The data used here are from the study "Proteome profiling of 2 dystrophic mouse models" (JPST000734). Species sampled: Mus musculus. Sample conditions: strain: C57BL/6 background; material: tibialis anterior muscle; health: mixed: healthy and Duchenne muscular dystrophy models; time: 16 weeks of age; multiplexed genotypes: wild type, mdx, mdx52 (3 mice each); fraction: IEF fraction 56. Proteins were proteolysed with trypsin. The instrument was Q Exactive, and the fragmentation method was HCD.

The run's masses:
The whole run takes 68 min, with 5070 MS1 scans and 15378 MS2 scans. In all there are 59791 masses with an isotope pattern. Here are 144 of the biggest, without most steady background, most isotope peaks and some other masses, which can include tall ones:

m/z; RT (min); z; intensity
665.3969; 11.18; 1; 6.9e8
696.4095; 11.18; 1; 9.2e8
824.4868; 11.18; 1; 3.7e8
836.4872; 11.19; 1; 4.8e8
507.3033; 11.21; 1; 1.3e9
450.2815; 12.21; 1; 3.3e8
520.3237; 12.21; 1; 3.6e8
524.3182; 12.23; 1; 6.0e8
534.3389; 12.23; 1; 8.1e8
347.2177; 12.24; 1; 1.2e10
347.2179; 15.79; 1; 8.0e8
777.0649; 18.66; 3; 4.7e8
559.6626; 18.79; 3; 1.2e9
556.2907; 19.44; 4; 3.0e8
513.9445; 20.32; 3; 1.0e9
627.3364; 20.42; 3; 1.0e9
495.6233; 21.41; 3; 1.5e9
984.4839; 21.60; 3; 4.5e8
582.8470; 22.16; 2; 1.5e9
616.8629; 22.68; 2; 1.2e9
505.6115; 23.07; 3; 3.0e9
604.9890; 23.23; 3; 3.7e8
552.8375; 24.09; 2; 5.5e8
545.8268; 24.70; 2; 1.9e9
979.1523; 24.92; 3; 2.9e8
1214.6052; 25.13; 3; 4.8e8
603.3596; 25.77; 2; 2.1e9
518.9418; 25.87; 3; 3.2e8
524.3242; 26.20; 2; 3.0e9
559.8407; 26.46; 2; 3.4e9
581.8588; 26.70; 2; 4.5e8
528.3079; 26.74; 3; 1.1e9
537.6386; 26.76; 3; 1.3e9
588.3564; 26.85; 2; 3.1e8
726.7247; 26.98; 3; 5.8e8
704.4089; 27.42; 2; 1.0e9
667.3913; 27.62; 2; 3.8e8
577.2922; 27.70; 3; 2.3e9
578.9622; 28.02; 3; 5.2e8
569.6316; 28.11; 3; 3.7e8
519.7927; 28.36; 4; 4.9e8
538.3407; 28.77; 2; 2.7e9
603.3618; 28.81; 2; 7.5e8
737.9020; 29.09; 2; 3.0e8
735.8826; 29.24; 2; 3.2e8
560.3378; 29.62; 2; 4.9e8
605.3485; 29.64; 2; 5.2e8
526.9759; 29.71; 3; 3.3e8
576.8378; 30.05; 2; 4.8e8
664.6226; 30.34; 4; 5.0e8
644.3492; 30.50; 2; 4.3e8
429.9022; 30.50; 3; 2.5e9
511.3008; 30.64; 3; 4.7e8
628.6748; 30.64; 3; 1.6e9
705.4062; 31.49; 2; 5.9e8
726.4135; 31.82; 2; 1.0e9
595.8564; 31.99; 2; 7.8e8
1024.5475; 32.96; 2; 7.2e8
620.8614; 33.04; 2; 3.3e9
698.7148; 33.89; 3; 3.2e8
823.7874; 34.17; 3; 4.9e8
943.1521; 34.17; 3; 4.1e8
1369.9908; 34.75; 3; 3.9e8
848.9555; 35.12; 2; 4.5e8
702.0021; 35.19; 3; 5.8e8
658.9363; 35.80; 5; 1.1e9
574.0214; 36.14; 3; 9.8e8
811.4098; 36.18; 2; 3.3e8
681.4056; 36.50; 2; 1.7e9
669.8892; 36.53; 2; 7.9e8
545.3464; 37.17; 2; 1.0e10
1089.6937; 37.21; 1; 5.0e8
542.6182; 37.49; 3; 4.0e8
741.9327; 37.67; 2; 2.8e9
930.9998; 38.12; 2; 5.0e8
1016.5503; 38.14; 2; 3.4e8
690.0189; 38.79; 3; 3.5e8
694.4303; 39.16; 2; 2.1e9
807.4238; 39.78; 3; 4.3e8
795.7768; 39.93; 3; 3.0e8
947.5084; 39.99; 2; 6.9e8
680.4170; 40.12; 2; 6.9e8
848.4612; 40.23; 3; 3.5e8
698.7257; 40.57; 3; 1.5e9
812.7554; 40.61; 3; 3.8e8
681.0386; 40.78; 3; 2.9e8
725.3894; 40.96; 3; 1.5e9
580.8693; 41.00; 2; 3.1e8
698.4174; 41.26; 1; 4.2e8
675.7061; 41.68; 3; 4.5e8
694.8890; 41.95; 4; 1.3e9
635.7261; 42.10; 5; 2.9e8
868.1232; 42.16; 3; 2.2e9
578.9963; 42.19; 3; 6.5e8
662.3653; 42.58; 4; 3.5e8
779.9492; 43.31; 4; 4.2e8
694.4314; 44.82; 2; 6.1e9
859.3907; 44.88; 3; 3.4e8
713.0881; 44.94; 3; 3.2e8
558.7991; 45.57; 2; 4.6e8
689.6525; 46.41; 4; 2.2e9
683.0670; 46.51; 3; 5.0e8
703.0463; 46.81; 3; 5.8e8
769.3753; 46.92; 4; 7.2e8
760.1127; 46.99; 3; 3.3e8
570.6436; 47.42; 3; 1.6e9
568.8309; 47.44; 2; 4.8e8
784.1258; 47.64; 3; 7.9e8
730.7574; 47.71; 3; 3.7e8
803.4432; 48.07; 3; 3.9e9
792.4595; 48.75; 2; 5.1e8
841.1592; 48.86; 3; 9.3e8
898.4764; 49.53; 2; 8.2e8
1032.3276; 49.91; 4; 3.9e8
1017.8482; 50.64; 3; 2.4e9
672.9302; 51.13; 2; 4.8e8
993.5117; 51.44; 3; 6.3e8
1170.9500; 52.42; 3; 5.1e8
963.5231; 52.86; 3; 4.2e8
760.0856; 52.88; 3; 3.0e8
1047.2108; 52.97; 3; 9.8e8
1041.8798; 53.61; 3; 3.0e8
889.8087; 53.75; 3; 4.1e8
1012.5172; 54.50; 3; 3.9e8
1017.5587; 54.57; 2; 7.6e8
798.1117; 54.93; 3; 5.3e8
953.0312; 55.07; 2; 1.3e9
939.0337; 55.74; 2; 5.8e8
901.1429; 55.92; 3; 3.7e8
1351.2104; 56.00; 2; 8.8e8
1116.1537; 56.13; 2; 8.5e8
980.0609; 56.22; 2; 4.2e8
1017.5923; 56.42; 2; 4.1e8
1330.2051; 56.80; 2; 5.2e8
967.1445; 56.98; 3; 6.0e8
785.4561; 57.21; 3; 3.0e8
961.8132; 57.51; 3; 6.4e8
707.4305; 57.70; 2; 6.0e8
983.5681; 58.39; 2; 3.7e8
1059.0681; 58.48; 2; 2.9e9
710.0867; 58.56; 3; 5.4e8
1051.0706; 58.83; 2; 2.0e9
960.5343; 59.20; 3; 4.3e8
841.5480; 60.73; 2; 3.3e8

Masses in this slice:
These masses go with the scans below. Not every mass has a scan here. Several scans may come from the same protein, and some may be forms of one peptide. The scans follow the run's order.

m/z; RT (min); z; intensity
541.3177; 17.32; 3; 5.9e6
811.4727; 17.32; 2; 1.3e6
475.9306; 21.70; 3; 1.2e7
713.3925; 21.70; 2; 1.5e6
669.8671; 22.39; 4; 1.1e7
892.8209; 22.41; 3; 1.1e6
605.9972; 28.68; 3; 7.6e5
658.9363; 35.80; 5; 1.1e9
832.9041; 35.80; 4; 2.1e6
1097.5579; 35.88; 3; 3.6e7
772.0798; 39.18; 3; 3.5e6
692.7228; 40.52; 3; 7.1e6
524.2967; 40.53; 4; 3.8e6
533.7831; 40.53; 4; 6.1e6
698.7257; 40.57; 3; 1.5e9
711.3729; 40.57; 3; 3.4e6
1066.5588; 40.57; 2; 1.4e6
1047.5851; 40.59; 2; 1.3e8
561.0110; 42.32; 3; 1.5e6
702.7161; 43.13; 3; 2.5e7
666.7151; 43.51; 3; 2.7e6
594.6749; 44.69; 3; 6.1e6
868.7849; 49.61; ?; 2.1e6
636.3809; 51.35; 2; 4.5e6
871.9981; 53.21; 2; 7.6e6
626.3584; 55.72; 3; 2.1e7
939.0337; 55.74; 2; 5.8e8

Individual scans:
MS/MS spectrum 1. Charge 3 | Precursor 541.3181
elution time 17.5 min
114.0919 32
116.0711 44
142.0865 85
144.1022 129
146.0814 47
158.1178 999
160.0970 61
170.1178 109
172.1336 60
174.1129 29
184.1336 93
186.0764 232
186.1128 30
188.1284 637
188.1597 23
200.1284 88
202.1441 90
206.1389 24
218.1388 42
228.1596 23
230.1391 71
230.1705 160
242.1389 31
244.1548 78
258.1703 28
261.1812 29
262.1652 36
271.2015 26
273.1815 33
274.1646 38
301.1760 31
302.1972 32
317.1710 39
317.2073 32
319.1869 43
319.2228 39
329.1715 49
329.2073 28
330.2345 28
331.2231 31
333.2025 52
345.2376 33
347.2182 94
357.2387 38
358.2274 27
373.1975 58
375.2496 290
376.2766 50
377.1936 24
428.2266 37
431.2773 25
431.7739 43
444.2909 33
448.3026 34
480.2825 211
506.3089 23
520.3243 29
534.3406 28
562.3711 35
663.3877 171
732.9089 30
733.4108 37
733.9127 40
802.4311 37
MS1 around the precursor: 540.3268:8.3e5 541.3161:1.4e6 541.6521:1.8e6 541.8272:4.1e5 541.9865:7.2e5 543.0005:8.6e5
Identified fragments: y1 (376.28), y4 (663.39), b1 (358.23), b4(2+) (480.28), y2-H2O(2+) (244.15), a1 (330.23), whole tag (230.17)
Top candidate: [TMT6plex]-QEK[TMT6plex]DGTEK[TMT6plex]
Assignment confidence: 0.85
Protein: High mobility group protein HMG-I/HMG-Y (Hmga1, P17095)

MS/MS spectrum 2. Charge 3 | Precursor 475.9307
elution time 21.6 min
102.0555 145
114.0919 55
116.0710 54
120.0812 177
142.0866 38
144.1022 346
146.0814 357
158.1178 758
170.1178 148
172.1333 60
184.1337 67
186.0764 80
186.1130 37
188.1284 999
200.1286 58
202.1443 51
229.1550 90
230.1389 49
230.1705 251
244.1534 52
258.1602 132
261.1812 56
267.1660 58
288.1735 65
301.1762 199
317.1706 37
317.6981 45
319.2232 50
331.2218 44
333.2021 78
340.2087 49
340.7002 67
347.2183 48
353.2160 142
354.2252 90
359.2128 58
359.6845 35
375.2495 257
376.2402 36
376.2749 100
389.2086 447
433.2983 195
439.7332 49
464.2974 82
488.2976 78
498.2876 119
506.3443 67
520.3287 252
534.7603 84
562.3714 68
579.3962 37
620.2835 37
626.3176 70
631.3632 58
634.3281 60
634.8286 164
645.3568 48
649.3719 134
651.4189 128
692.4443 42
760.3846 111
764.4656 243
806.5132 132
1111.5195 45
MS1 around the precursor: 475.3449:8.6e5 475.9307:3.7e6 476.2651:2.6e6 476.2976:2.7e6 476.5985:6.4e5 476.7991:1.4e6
Identified fragments: y1 (376.27), y2 (433.30), y3 (520.33), y4 (649.37), b1 (359.21), b2(2+) (258.16), b4(2+) (389.21), y4-H2O (631.36), b2-NH3 (498.29), b3-NH3 (645.36), b4-NH3 (760.38), a1 (331.22), immonium E (102.06), immonium F (120.08), whole tag (230.17)
Top candidate: [TMT6plex]-ERFDESGK[TMT6plex]
Assignment confidence: 0.99
Protein: Tubulin polymerization-promoting protein family member 2 (Tppp2, Q0P5Y3) (or a close relative)

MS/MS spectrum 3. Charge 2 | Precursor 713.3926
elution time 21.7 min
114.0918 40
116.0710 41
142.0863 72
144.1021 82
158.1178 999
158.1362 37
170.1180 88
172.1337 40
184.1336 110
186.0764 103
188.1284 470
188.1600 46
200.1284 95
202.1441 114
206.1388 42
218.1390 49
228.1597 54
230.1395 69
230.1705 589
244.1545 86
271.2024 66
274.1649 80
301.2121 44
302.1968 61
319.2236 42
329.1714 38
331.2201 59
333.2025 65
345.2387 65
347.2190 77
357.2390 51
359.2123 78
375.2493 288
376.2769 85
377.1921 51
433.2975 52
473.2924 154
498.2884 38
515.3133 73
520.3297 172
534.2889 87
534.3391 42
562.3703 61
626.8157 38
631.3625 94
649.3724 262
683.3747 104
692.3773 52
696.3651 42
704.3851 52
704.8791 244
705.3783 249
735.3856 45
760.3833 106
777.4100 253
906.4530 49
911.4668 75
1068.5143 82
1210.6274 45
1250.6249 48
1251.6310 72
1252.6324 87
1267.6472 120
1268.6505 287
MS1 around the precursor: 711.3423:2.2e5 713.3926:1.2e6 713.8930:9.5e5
Same neutral mass as scan 2, in a different charge state and at about the same time. Shared peaks include that scan's b1, y1, y2, y3 and y4.
Identified fragments: y1 (376.28), y2 (433.30), y3 (520.33), y4 (649.37), y6 (911.47), y7(2+) (534.29), b1 (359.21), b2 (515.31), b4 (777.41), b5 (906.45), y4-H2O (631.36), b2-NH3 (498.29), b4-NH3 (760.38), a1 (331.22), precursor-H2O(2+) (704.39), precursor-NH3(2+) (704.88), whole tag (230.17), precursor-NH3(2+) 13C (705.38)
Top candidate: [TMT6plex]-ERFDESGK[TMT6plex]
Assignment confidence: 0.99
Protein: Tubulin polymerization-promoting protein family member 2 (Tppp2, Q0P5Y3) (or a close relative)

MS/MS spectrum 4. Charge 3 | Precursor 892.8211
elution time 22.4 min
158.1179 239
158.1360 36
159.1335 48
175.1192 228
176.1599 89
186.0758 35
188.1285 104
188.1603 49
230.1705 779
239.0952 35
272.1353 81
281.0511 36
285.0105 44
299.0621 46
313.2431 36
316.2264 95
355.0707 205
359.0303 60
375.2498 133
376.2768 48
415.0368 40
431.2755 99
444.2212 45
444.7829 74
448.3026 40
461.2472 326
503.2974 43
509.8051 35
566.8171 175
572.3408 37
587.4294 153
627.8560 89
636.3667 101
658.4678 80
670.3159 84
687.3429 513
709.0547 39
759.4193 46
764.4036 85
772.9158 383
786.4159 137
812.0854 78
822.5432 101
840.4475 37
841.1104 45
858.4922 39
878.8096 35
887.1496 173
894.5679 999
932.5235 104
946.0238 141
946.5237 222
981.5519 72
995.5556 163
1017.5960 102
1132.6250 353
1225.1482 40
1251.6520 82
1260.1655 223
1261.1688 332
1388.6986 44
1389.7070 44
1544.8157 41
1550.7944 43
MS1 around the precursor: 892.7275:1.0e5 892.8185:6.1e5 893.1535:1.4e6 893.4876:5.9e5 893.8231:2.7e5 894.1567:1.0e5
Identified fragments: y1 (175.12), y4 (461.25), y6 (687.34), y7 (786.42), y8(2+) (572.34), y9(2+) (636.37), y12 (1544.82), y12(2+) (772.92), b1 (587.43), b2 (658.47), b4(2+) (444.78), b5 (1017.60), b6 (1132.63), b6(2+) (566.82), b11(2+) (946.02), b12(2+) (995.56), y2-NH3 (272.14), y4-NH3 (444.22), y6-NH3 (670.32), y9-NH3(2+) (627.86), y12-NH3(2+) (764.40), b9-NH3 (1388.70), precursor-NH3(3+) (887.15), whole tag (230.17), b11(2+) 13C (946.52), b9-NH3 13C (1389.71)
Top candidate: [TMT6plex]-K[TMT6plex]ATEEDGSEQK[TMT6plex]VPEATNR
Assignment confidence: 0.99
Protein: Antithrombin-III (Serpinc1, P32261)

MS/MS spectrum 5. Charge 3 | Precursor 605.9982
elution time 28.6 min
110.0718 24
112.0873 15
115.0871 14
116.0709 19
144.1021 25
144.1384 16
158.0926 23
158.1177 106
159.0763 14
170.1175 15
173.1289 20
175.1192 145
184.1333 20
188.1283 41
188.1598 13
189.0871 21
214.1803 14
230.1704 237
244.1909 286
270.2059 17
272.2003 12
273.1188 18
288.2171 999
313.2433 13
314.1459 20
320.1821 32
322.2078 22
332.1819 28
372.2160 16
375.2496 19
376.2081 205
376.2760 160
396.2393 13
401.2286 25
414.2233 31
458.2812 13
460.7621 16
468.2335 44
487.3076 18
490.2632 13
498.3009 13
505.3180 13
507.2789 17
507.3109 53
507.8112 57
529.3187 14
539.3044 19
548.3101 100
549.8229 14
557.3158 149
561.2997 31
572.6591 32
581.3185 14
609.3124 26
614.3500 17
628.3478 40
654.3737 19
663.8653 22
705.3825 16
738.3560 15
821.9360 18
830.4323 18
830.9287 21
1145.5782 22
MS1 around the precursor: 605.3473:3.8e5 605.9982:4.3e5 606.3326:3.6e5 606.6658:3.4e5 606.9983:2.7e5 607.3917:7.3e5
Identified fragments: y1 (175.12), y4 (490.26), y5 (561.30), y11 (1145.58), b7(2+) (507.28), b9(2+) (628.35), b10(2+) (663.87), y1-NH3 (158.09), y2-NH3 (273.12), b3-NH3 (654.37), b11-H2O(2+) (705.38), immonium R-NH3 (112.09), whole tag (230.17)
Top candidate: [TMT6plex]-GRK[Succinyl]PSASLEATVDR
Assignment confidence: 0.35
Protein: Small ribosomal subunit protein mS31 (Mrps31, Q61733), if the peptide is right

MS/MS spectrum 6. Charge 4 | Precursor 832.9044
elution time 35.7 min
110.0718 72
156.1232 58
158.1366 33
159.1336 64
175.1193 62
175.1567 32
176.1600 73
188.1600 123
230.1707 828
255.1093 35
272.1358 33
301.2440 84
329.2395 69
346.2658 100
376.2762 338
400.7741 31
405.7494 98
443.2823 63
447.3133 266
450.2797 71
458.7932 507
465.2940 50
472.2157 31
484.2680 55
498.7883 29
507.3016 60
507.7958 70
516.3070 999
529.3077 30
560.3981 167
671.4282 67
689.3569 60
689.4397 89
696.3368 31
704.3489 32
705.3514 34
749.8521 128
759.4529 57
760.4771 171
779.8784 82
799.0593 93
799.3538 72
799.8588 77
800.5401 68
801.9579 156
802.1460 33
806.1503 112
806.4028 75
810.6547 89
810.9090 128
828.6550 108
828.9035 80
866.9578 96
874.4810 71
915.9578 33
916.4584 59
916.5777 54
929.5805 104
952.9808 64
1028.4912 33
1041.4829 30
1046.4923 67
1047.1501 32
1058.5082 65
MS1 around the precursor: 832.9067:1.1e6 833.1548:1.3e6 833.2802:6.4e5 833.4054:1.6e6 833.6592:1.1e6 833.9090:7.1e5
Identified fragments: y1 (376.28), y2 (447.31), y3 (560.40), y4 (689.44), y5 (760.48), y6 (916.58), y6(2+) (458.79), y7(2+) (516.31), y10(2+) (689.36), y13(2+) (866.96), b1 (329.24), b2 (443.28), b3 (800.54), b3(2+) (400.77), b4 (929.58), b4(2+) (465.29), y4-H2O (671.43), y6-NH3(2+) (450.28), y7-H2O(2+) (507.30), y7-NH3(2+) (507.80), a1 (301.24), precursor-NH3(4+) (828.66), int DR (272.14), int DRAE (472.22), immonium H (110.07), whole tag (230.17), precursor-NH3(4+) 13C (828.90)
Top candidate: [TMT6plex]-VNK[TMT6plex]EC[Carbamidomethyl]C[Carbamidomethyl]HGDLLEC[Carbamidomethyl]ADDRAELAK[TMT6plex] with a calcium ion in place of two protons (+37.947 Da) (unlocalised)
Assignment confidence: 0.90
Protein: Albumin (Alb, P07724)

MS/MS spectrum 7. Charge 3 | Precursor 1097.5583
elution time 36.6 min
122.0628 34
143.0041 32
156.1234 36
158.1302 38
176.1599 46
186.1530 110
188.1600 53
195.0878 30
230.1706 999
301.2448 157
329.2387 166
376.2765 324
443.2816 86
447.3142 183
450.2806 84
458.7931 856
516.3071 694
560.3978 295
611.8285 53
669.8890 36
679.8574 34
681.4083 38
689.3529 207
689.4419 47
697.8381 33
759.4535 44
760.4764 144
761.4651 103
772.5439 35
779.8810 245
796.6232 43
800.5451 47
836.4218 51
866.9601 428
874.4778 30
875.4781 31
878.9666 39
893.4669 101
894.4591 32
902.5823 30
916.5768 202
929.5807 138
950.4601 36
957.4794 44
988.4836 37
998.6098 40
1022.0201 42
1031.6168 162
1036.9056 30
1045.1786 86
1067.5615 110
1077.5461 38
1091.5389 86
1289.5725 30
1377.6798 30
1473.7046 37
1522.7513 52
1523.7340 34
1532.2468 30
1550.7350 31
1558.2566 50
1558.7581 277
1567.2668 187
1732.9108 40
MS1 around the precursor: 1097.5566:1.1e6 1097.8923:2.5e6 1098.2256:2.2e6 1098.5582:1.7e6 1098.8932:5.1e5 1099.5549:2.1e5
Relative to scan 6, the neutral mass is about 37.94 Da lighter. The peaks in common include scan 6's y3, y4, y5, y6, y6(2+), y7(2+), y10(2+) and y13(2+).
Identified fragments: y1 (376.28), y2 (447.31), y3 (560.40), y4 (689.44), y5 (760.48), y6 (916.58), y6(2+) (458.79), y7 (1031.62), y7(2+) (516.31), y10(2+) (689.35), y13 (1732.91), y13(2+) (866.96), b1 (329.24), b2 (443.28), b3 (800.55), b4 (929.58), b9 (1558.76), b9(2+) (779.88), b10(2+) (836.42), b12(2+) (957.48), y6-NH3(2+) (450.28), a1 (301.24), a3 (772.54), int HG (195.09), whole tag (230.17)
Top candidate: [TMT6plex]-VNK[TMT6plex]EC[Carbamidomethyl]C[Carbamidomethyl]HGDLLEC[Carbamidomethyl]ADDRAELAK[TMT6plex]
Assignment confidence: 0.99
Protein: Albumin (Alb, P07724)

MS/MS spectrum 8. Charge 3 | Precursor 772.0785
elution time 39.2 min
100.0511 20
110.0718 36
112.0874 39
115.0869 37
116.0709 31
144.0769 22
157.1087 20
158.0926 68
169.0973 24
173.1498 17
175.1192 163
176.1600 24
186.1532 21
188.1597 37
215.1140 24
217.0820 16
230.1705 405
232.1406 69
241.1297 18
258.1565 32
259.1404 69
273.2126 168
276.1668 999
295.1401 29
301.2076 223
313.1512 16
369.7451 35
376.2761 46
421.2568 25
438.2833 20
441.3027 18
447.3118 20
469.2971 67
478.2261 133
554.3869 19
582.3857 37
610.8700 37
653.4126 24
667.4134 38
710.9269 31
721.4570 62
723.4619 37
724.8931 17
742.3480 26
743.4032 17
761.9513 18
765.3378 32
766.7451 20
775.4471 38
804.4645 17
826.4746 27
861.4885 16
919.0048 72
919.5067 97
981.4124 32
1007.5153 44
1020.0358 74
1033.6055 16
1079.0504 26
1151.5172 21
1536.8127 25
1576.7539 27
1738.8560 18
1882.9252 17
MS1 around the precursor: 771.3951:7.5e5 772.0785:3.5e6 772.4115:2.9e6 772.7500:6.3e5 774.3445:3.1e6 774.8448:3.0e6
Identified fragments: y1 (175.12), y2 (276.17), y4 (478.23), y7 (765.34), y9 (981.41), y11 (1151.52), y16 (1576.75), y20(2+) (1007.52), b1 (301.21), b3 (469.30), b4 (582.39), b5(2+) (369.75), b11(2+) (610.87), b12(2+) (667.41), b13(2+) (710.93), b14(2+) (775.45), b16(2+) (861.49), b17(2+) (919.00), b19(2+) (1020.04), y1-H2O (157.11), y1-NH3 (158.09), y2-H2O (258.16), y2-NH3 (259.14), b5-NH3 (721.46), b9-NH3 (1033.61), a1 (273.21), a3 (441.30), a4 (554.39), int PA (169.10), int SE (217.08), int PGGT (313.15), int PAIR (438.28), immonium R-NH3 (112.09), whole tag (230.17), b17(2+) 13C (919.51)
Top candidate: [TMT6plex]-APAIRPGGTLGLSETADSDTR
Assignment confidence: 0.99
Protein: 182 kDa tankyrase-1-binding protein (Tnks1bp1, P58871)

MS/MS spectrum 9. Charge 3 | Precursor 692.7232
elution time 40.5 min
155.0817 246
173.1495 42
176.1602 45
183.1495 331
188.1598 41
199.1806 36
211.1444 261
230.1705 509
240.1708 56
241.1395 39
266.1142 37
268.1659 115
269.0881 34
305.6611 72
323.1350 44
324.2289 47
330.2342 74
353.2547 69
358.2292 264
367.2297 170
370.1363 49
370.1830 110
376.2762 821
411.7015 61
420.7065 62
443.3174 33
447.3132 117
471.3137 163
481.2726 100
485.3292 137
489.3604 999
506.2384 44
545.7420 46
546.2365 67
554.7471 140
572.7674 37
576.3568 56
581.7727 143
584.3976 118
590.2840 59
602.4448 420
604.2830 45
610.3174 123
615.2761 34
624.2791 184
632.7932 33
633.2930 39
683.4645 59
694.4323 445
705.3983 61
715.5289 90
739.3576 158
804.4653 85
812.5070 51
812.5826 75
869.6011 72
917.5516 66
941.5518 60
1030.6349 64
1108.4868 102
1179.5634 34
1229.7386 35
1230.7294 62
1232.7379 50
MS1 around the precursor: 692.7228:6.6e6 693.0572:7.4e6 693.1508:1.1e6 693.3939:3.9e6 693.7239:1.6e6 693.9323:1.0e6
Identified fragments: y1 (376.28), y2 (489.36), y3 (602.44), y4 (715.53), y5 (812.58), y6 (869.60), b1 (367.23), b2 (481.27), b2(2+) (241.14), b3 (610.32), b3(2+) (305.66), b4 (739.36), b4(2+) (370.18), b5(2+) (420.71), b8 (1108.49), b8(2+) (554.75), b9(2+) (604.28), b10(2+) (632.79), b5-H2O(2+) (411.70), b8-H2O(2+) (545.74), b8-NH3(2+) (546.24), b10-NH3(2+) (624.28), int GP (155.08), int PL-CO (183.15), int PL (211.14), int GPL (268.17), int GD[Dehydrated]N (269.09), int PLI (324.23), int TGD[Dehydrated]N (370.14), whole tag (230.17), b10(2+) 13C (633.29)
Top candidate: [TMT6plex]-HNEETGD[Dehydrated]NVGPLIIK[TMT6plex]
Assignment confidence: 0.75
Could also be: [TMT6plex]-HNEET[Dehydrated]GDNVGPLIIK[TMT6plex] [0.10]
Protein: CDGSH iron-sulfur domain-containing protein 1 (Cisd1, Q91WS0)

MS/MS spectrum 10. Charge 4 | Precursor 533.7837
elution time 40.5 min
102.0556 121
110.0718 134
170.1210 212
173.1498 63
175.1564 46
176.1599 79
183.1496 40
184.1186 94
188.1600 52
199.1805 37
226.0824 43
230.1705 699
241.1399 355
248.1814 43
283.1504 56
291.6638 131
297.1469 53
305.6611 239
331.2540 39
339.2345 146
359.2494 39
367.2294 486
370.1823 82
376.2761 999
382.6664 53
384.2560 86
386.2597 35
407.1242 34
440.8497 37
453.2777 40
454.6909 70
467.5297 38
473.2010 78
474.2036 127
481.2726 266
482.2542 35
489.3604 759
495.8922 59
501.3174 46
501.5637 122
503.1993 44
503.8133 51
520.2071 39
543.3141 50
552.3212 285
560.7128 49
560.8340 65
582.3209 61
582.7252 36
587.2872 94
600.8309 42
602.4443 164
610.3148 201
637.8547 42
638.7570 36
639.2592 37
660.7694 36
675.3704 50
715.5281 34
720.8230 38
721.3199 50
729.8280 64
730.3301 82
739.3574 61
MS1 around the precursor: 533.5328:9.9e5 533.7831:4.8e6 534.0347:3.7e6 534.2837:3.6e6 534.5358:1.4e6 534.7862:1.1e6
Identified fragments: y1 (376.28), y2 (489.36), y3 (602.44), y4 (715.53), b1 (367.23), b1(2+) (184.12), b2 (481.27), b2(2+) (241.14), b3 (610.31), b3(2+) (305.66), b4 (739.36), b4(2+) (370.18), b8(2+) (582.73), b10(2+) (660.77), y1-NH3 (359.25), y10-H2O(2+) (637.85), b3-NH3(2+) (297.15), a1 (339.23), a2 (453.28), a3 (582.32), immonium E (102.06), immonium H (110.07), whole tag (230.17)
Top candidate: [TMT6plex]-HNEETGDNVGPLIIK[TMT6plex], carrying a calcium ion in place of two protons (+37.947 Da) at an undetermined site
Assignment confidence: 0.90
Protein: CDGSH iron-sulfur domain-containing protein 1 (Cisd1, Q91WS0)

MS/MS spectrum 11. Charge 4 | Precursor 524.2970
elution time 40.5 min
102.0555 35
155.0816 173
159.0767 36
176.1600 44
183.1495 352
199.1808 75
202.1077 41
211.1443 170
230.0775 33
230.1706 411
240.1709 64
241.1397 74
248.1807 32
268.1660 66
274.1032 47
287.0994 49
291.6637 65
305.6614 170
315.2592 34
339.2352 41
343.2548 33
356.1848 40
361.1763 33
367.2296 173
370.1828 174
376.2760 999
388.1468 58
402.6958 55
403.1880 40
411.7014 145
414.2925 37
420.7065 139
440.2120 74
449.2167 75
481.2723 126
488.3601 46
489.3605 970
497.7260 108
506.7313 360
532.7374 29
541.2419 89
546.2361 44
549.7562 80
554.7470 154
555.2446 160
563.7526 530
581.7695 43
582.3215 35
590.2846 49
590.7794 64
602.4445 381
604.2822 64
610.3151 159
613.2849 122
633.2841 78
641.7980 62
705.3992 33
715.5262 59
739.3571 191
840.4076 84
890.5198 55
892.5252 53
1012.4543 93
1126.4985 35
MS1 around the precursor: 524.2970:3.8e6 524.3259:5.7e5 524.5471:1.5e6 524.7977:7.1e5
Relative to scan 10, this peptide measures about 37.95 Da lighter. Shared peaks include that scan's b3, b3(2+), b4, b4(2+), y1, y2, y3 and y4. Moved by the same mass, divided by the ion's charge: scan 10's b8(2+) to 563.75, b10(2+) to 641.80.
Identified fragments: y1 (376.28), y2 (489.36), y3 (602.44), y4 (715.53), b1 (367.23), b2 (481.27), b2(2+) (241.14), b3 (610.32), b3(2+) (305.66), b4 (739.36), b4(2+) (370.18), b5 (840.41), b5(2+) (420.71), b6(2+) (449.22), b7 (1012.45), b7(2+) (506.73), b8 (1126.50), b8(2+) (563.75), b9(2+) (613.28), b10(2+) (641.80), b4-H2O(2+) (361.18), b5-H2O(2+) (411.70), b6-H2O(2+) (440.21), b7-H2O(2+) (497.73), b8-H2O(2+) (554.75), b8-NH3(2+) (555.24), b9-H2O(2+) (604.28), b10-NH3(2+) (633.28), a1 (339.24), a3 (582.32), int GP (155.08), int TG (159.08), int PL-CO (183.15), int PL (211.14), int DN (230.08), int GPL (268.17), int TGD (274.10), int GDN (287.10), int TGDN (388.15), immonium E (102.06), whole tag (230.17)
Top candidate: [TMT6plex]-HNEETGDNVGPLIIK[TMT6plex]
Assignment confidence: 0.99
Protein: CDGSH iron-sulfur domain-containing protein 1 (Cisd1, Q91WS0)

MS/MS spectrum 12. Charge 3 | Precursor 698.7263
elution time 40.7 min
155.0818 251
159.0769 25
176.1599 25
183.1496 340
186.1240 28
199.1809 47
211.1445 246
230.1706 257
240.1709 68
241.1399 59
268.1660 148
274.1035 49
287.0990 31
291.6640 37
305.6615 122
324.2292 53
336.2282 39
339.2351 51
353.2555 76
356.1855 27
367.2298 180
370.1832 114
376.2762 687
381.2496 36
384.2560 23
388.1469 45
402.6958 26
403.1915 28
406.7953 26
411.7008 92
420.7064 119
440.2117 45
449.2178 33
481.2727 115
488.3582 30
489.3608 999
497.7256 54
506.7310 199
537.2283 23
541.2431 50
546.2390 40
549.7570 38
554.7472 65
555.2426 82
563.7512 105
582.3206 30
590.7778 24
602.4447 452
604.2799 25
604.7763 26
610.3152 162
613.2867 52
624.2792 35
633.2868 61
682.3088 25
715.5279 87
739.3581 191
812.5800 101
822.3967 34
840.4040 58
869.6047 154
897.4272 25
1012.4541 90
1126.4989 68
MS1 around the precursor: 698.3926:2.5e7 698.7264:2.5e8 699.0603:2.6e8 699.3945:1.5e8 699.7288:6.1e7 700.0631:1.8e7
The same neutral mass as scan 11, in a different charge state and at about the same time. Recurring here: scan 11's b7(2+), b8, b8(2+), b9(2+), y1, y2, y3 and y4.
Identified fragments: y1 (376.28), y2 (489.36), y3 (602.44), y4 (715.53), y5 (812.58), y5(2+) (406.80), y6 (869.60), b1 (367.23), b2 (481.27), b2(2+) (241.14), b3 (610.32), b3(2+) (305.66), b4 (739.36), b4(2+) (370.18), b5 (840.40), b5(2+) (420.71), b6 (897.43), b6(2+) (449.22), b7 (1012.45), b7(2+) (506.73), b8 (1126.50), b8(2+) (563.75), b9(2+) (613.29), b5-H2O (822.40), b5-H2O(2+) (411.70), b6-H2O(2+) (440.21), b7-H2O(2+) (497.73), b8-H2O(2+) (554.75), b8-NH3(2+) (555.24), b9-H2O(2+) (604.28), b9-NH3(2+) (604.78), b10-NH3(2+) (633.29), a1 (339.24), a3 (582.32), int GP (155.08), int TG (159.08), int PL-CO (183.15), int PL (211.14), int GPL (268.17), int TGD (274.10), int GDN (287.10), int PLI (324.23), int GPLI (381.25), int TGDN (388.15), whole tag (230.17)
Top candidate: [TMT6plex]-HNEETGDNVGPLIIK[TMT6plex]
Assignment confidence: 0.99
Protein: CDGSH iron-sulfur domain-containing protein 1 (Cisd1, Q91WS0)

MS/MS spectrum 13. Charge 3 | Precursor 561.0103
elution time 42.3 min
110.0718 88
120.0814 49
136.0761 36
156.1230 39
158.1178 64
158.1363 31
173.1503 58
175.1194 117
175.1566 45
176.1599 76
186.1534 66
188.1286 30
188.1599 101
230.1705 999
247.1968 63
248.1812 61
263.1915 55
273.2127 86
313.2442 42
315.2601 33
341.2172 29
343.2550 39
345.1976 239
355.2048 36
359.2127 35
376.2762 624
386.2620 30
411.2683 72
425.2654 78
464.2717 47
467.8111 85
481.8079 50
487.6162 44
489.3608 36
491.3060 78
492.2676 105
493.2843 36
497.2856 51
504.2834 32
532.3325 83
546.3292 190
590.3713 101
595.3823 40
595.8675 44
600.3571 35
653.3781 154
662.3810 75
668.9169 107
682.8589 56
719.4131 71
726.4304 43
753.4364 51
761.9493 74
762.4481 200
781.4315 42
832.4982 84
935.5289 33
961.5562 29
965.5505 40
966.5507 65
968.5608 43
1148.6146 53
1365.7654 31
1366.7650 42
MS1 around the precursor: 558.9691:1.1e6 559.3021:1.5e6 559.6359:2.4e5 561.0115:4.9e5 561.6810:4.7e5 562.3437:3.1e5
Identified fragments: y1 (376.28), y2 (491.31), y3 (590.37), y4 (719.41), y5 (832.50), y6(2+) (595.38), y7(2+) (668.92), b1 (345.20), b2 (492.27), b3(2+) (425.27), b4(2+) (481.81), b5(2+) (546.33), b6(2+) (595.87), b7(2+) (653.38), a2 (464.27), immonium F (120.08), whole tag (230.17)
Top candidate: [TMT6plex]-DFK[TMT6plex]LEVDK[TMT6plex]
Assignment confidence: 0.99
Protein: Filamin A-interacting protein 1-like (Filip1l, Q6P6L0)

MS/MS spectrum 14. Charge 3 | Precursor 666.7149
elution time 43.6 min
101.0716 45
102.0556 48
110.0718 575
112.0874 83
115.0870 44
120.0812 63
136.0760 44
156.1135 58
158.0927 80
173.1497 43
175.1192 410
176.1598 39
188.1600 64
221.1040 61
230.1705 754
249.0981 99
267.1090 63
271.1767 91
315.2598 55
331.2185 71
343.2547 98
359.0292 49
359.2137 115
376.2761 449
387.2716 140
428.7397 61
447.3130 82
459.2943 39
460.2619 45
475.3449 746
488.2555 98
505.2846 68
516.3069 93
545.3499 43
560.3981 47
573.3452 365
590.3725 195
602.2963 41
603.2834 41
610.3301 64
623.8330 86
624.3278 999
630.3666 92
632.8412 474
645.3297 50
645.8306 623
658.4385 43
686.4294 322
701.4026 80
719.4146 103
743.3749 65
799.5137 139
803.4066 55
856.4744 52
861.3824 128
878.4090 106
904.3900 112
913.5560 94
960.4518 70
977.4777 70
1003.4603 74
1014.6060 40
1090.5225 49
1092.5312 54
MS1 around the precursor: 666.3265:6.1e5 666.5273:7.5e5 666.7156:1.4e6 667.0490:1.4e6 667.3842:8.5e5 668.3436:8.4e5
Identified fragments: y1 (376.28), y2 (475.34), y3 (590.37), y4 (719.41), y5 (856.47), y5(2+) (428.74), b1 (343.25), b3 (573.35), b4 (686.43), b5 (799.51), b6 (913.56), b7 (1014.61), y4-H2O (701.40), a1 (315.26), a3 (545.35), a4 (658.44), immonium Q (101.07), immonium E (102.06), immonium H (110.07), whole tag (230.17)
Top candidate: [TMT6plex]-LTEIINTQHEN[Deamidated]VK[TMT6plex]
Assignment confidence: 0.99
Protein: Glycerol-3-phosphate dehydrogenase [NAD(+)], cytoplasmic (Gpd1, P13707)

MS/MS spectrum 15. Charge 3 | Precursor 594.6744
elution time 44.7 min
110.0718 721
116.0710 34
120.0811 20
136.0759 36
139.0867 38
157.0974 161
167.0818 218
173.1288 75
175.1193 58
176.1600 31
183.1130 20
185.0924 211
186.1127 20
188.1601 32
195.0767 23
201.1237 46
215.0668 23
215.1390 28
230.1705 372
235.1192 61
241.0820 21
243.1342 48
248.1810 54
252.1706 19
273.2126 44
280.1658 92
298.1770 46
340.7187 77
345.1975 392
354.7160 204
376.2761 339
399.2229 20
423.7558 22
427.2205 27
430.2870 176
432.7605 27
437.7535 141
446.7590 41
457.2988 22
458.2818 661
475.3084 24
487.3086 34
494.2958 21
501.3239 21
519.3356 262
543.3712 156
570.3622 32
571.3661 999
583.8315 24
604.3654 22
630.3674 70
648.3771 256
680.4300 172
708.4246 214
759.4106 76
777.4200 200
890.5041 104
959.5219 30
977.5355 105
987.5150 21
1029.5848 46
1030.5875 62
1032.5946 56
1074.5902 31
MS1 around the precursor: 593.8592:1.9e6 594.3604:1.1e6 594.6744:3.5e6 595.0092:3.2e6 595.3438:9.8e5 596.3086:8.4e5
Identified fragments: y1 (376.28), y2 (519.34), y3 (648.38), y4 (777.42), y5 (890.50), y6 (977.54), y7 (1074.59), b1 (345.20), b2 (458.28), b3 (571.37), b4 (708.42), b4(2+) (354.72), b6(2+) (446.76), y2-H2O (501.32), y3-H2O (630.37), y4-H2O (759.41), y6-H2O (959.52), b6-H2O(2+) (437.75), b7-H2O(2+) (494.30), a2 (430.29), a3 (543.37), a4 (680.43), int PS-CO (157.10), int PS-H2O (167.08), int SL-CO (173.13), int SL-H2O (183.11), int PS (185.09), int SL (201.12), int LE-CO (215.14), int HP (235.12), int LE (243.13), int PSL-H2O (280.17), int PSL (298.18), int PSLE (427.22), immonium H (110.07), whole tag (230.17)
Top candidate: [TMT6plex]-DLLHPSLEEE[Methyl]K[TMT6plex]
Assignment confidence: 0.90
Protein: Small ribosomal subunit protein eS27-like (Rps27l, Q6ZWY3)

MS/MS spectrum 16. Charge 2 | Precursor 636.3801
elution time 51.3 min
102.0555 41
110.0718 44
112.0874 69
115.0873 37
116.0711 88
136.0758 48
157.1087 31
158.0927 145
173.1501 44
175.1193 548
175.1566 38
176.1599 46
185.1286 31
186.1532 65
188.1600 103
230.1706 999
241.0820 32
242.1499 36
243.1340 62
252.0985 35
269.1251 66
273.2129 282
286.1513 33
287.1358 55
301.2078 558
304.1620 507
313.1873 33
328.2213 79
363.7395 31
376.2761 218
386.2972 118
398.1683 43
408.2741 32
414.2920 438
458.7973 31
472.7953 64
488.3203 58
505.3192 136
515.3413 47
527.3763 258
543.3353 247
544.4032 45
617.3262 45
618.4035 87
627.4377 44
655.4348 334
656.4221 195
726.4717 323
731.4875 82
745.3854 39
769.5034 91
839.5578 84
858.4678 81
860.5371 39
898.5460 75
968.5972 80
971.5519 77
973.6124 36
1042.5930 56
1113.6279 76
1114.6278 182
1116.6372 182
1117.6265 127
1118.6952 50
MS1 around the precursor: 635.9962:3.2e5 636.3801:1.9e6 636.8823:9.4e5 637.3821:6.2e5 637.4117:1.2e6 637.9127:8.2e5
Identified fragments: y1 (175.12), y2 (304.16), y5 (617.33), y6 (745.39), y7 (858.47), y8 (971.55), b1 (301.21), b2 (414.29), b3 (527.38), b4 (655.43), b5 (726.47), b6 (839.56), b7 (968.60), y1-H2O (157.11), y1-NH3 (158.09), y2-H2O (286.15), y2-NH3 (287.14), a1 (273.21), a2 (386.30), a4 (627.44), int AL (185.13), int LQ (242.15), int LE (243.13), int LQA (313.19), immonium E (102.06), immonium R-NH3 (112.09), whole tag (230.17)
Top candidate: [TMT6plex]-ALLQALEER
Assignment confidence: 0.99
Protein: Vacuolar protein sorting 13D (Vps13d, B1ART2)

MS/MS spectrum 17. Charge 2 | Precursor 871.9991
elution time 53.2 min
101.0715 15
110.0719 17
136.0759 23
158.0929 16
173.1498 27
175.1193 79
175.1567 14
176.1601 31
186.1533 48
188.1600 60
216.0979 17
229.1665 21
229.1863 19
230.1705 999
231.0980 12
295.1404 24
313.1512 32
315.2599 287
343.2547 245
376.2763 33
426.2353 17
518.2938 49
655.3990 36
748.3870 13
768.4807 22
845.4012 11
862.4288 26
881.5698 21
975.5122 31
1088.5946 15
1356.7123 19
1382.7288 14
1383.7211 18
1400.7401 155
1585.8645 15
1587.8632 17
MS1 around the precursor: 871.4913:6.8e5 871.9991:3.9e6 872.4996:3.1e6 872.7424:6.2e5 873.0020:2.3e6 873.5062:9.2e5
Identified fragments: y1 (175.12), y4 (518.29), y6 (748.39), y7 (862.43), y8 (975.51), y9 (1088.59), y12 (1400.74), b1 (343.25), b4 (655.40), b5 (768.48), b6 (881.57), y1-NH3 (158.09), y7-NH3 (845.40), y12-H2O (1382.73), y12-NH3 (1383.72), a1 (315.26), int SQ (216.10), int TE (231.10), int PSQ-H2O (295.14), int PSQ (313.15), int PSQL (426.24), immonium Q (101.07), whole tag (230.17)
Top candidate: [TMT6plex]-IPSQLLNTELTER
Assignment confidence: 0.99
Protein: Peroxidasin homolog (Pxdn, Q3UQ28)

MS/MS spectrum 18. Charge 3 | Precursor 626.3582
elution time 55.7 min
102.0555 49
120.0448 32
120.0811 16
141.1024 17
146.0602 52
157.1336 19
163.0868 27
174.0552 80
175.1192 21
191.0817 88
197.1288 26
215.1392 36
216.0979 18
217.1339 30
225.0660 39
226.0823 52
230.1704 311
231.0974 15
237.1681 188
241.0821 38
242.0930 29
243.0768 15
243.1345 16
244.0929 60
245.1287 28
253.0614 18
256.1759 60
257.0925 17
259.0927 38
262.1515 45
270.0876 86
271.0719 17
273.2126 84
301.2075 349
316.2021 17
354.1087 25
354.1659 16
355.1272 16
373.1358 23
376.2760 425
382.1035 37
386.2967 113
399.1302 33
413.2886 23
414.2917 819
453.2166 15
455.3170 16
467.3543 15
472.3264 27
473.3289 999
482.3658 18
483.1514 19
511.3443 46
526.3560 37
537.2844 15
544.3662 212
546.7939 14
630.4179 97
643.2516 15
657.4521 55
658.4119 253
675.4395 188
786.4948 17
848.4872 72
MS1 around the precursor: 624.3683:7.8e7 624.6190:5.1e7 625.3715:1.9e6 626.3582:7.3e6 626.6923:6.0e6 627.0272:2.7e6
Identified fragments: y1 (376.28), y2 (473.33), y2(2+) (237.17), y3 (544.37), y4 (657.45), y5 (786.49), b1 (301.21), b2 (414.29), b3 (511.34), b4 (658.41), b5 (848.49), y2-H2O (455.32), y3-H2O (526.36), a1 (273.21), a2 (386.30), a4 (630.42), int EI-CO (215.14), int NE-CO (216.10), int PF-CO (217.13), int NE-H2O (226.08), int EE-CO (231.10), int EE-H2O (241.08), int EI (243.13), int NE (244.09), int PF (245.13), int EE (259.09), int NEE-H2O (355.13), int NEE (373.14), immonium E (102.06), immonium F (120.08), whole tag (230.17)
Top candidate: [TMT6plex]-ALPFW[Trp->Kynurenin]NEEIAPK[TMT6plex]
Assignment confidence: 0.90
Protein: Phosphoglycerate mutase 2 (Pgam2, O70250)

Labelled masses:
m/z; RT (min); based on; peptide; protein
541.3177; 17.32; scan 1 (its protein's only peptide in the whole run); [TMT6plex]-QEK[TMT6plex]DGTEK[TMT6plex]; Hmga1 (rests on one peptide)
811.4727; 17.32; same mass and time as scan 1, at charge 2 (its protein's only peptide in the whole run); [TMT6plex]-QEK[TMT6plex]DGTEK[TMT6plex]; Hmga1 (rests on one peptide)
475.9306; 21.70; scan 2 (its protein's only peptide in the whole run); [TMT6plex]-ERFDESGK[TMT6plex]; Tppp2 (or a close relative) (rests on one peptide)
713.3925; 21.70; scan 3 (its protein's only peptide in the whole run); [TMT6plex]-ERFDESGK[TMT6plex]; Tppp2 (or a close relative) (rests on one peptide)
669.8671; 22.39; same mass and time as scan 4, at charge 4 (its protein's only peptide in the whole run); [TMT6plex]-K[TMT6plex]ATEEDGSEQK[TMT6plex]VPEATNR; Serpinc1 (rests on one peptide)
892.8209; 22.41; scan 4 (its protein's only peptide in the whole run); [TMT6plex]-K[TMT6plex]ATEEDGSEQK[TMT6plex]VPEATNR; Serpinc1 (rests on one peptide)
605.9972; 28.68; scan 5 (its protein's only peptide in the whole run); [TMT6plex]-GRK[Succinyl]PSASLEATVDR (only a guess); Mrps31, if the peptide is right (rests on one peptide)
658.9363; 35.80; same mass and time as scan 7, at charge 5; [TMT6plex]-VNK[TMT6plex]EC[Carbamidomethyl]C[Carbamidomethyl]HGDLLEC[Carbamidomethyl]ADDRAELAK[TMT6plex]; Alb
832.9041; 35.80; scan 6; [TMT6plex]-VNK[TMT6plex]EC[Carbamidomethyl]C[Carbamidomethyl]HGDLLEC[Carbamidomethyl]ADDRAELAK[TMT6plex] with a calcium ion in place of two protons (+37.947 Da) (unlocalised); Alb
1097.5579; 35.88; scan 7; [TMT6plex]-VNK[TMT6plex]EC[Carbamidomethyl]C[Carbamidomethyl]HGDLLEC[Carbamidomethyl]ADDRAELAK[TMT6plex]; Alb
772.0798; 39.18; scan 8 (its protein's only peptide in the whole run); [TMT6plex]-APAIRPGGTLGLSETADSDTR; Tnks1bp1 (rests on one peptide)
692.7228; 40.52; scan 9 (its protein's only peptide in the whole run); [TMT6plex]-HNEETGD[Dehydrated]NVGPLIIK[TMT6plex] (site uncertain); Cisd1 (rests on one peptide)
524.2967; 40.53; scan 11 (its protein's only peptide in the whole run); [TMT6plex]-HNEETGDNVGPLIIK[TMT6plex]; Cisd1 (rests on one peptide)
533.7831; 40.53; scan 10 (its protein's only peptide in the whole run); [TMT6plex]-HNEETGDNVGPLIIK[TMT6plex] and a calcium ion in place of two protons (+37.947 Da), position not fixed by the fragments; Cisd1 (rests on one peptide)
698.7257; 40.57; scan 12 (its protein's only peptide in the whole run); [TMT6plex]-HNEETGDNVGPLIIK[TMT6plex]; Cisd1 (rests on one peptide)
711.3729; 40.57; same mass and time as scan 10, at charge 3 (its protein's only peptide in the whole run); [TMT6plex]-HNEETGDNVGPLIIK[TMT6plex], carrying a calcium ion in place of two protons (+37.947 Da) at an undetermined site; Cisd1 (rests on one peptide)
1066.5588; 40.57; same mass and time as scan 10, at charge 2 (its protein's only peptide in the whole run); [TMT6plex]-HNEETGDNVGPLIIK[TMT6plex] with a calcium ion in place of two protons (+37.947 Da); the site is not settled; Cisd1 (rests on one peptide)
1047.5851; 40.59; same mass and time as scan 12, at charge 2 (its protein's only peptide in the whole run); [TMT6plex]-HNEETGDNVGPLIIK[TMT6plex]; Cisd1 (rests on one peptide)
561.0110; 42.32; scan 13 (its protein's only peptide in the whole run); [TMT6plex]-DFK[TMT6plex]LEVDK[TMT6plex]; Filip1l (rests on one peptide)
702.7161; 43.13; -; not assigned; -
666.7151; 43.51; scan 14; [TMT6plex]-LTEIINTQHEN[Deamidated]VK[TMT6plex]; Gpd1
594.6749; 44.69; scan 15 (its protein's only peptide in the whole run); [TMT6plex]-DLLHPSLEEE[Methyl]K[TMT6plex]; Rps27l (rests on one peptide)
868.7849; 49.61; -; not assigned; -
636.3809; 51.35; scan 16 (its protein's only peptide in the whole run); [TMT6plex]-ALLQALEER; Vps13d (rests on one peptide)
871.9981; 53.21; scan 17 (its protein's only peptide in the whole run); [TMT6plex]-IPSQLLNTELTER; Pxdn (rests on one peptide)
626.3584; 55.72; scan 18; [TMT6plex]-ALPFW[Trp->Kynurenin]NEEIAPK[TMT6plex]; Pgam2
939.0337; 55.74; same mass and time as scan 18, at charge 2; [TMT6plex]-ALPFW[Trp->Kynurenin]NEEIAPK[TMT6plex]; Pgam2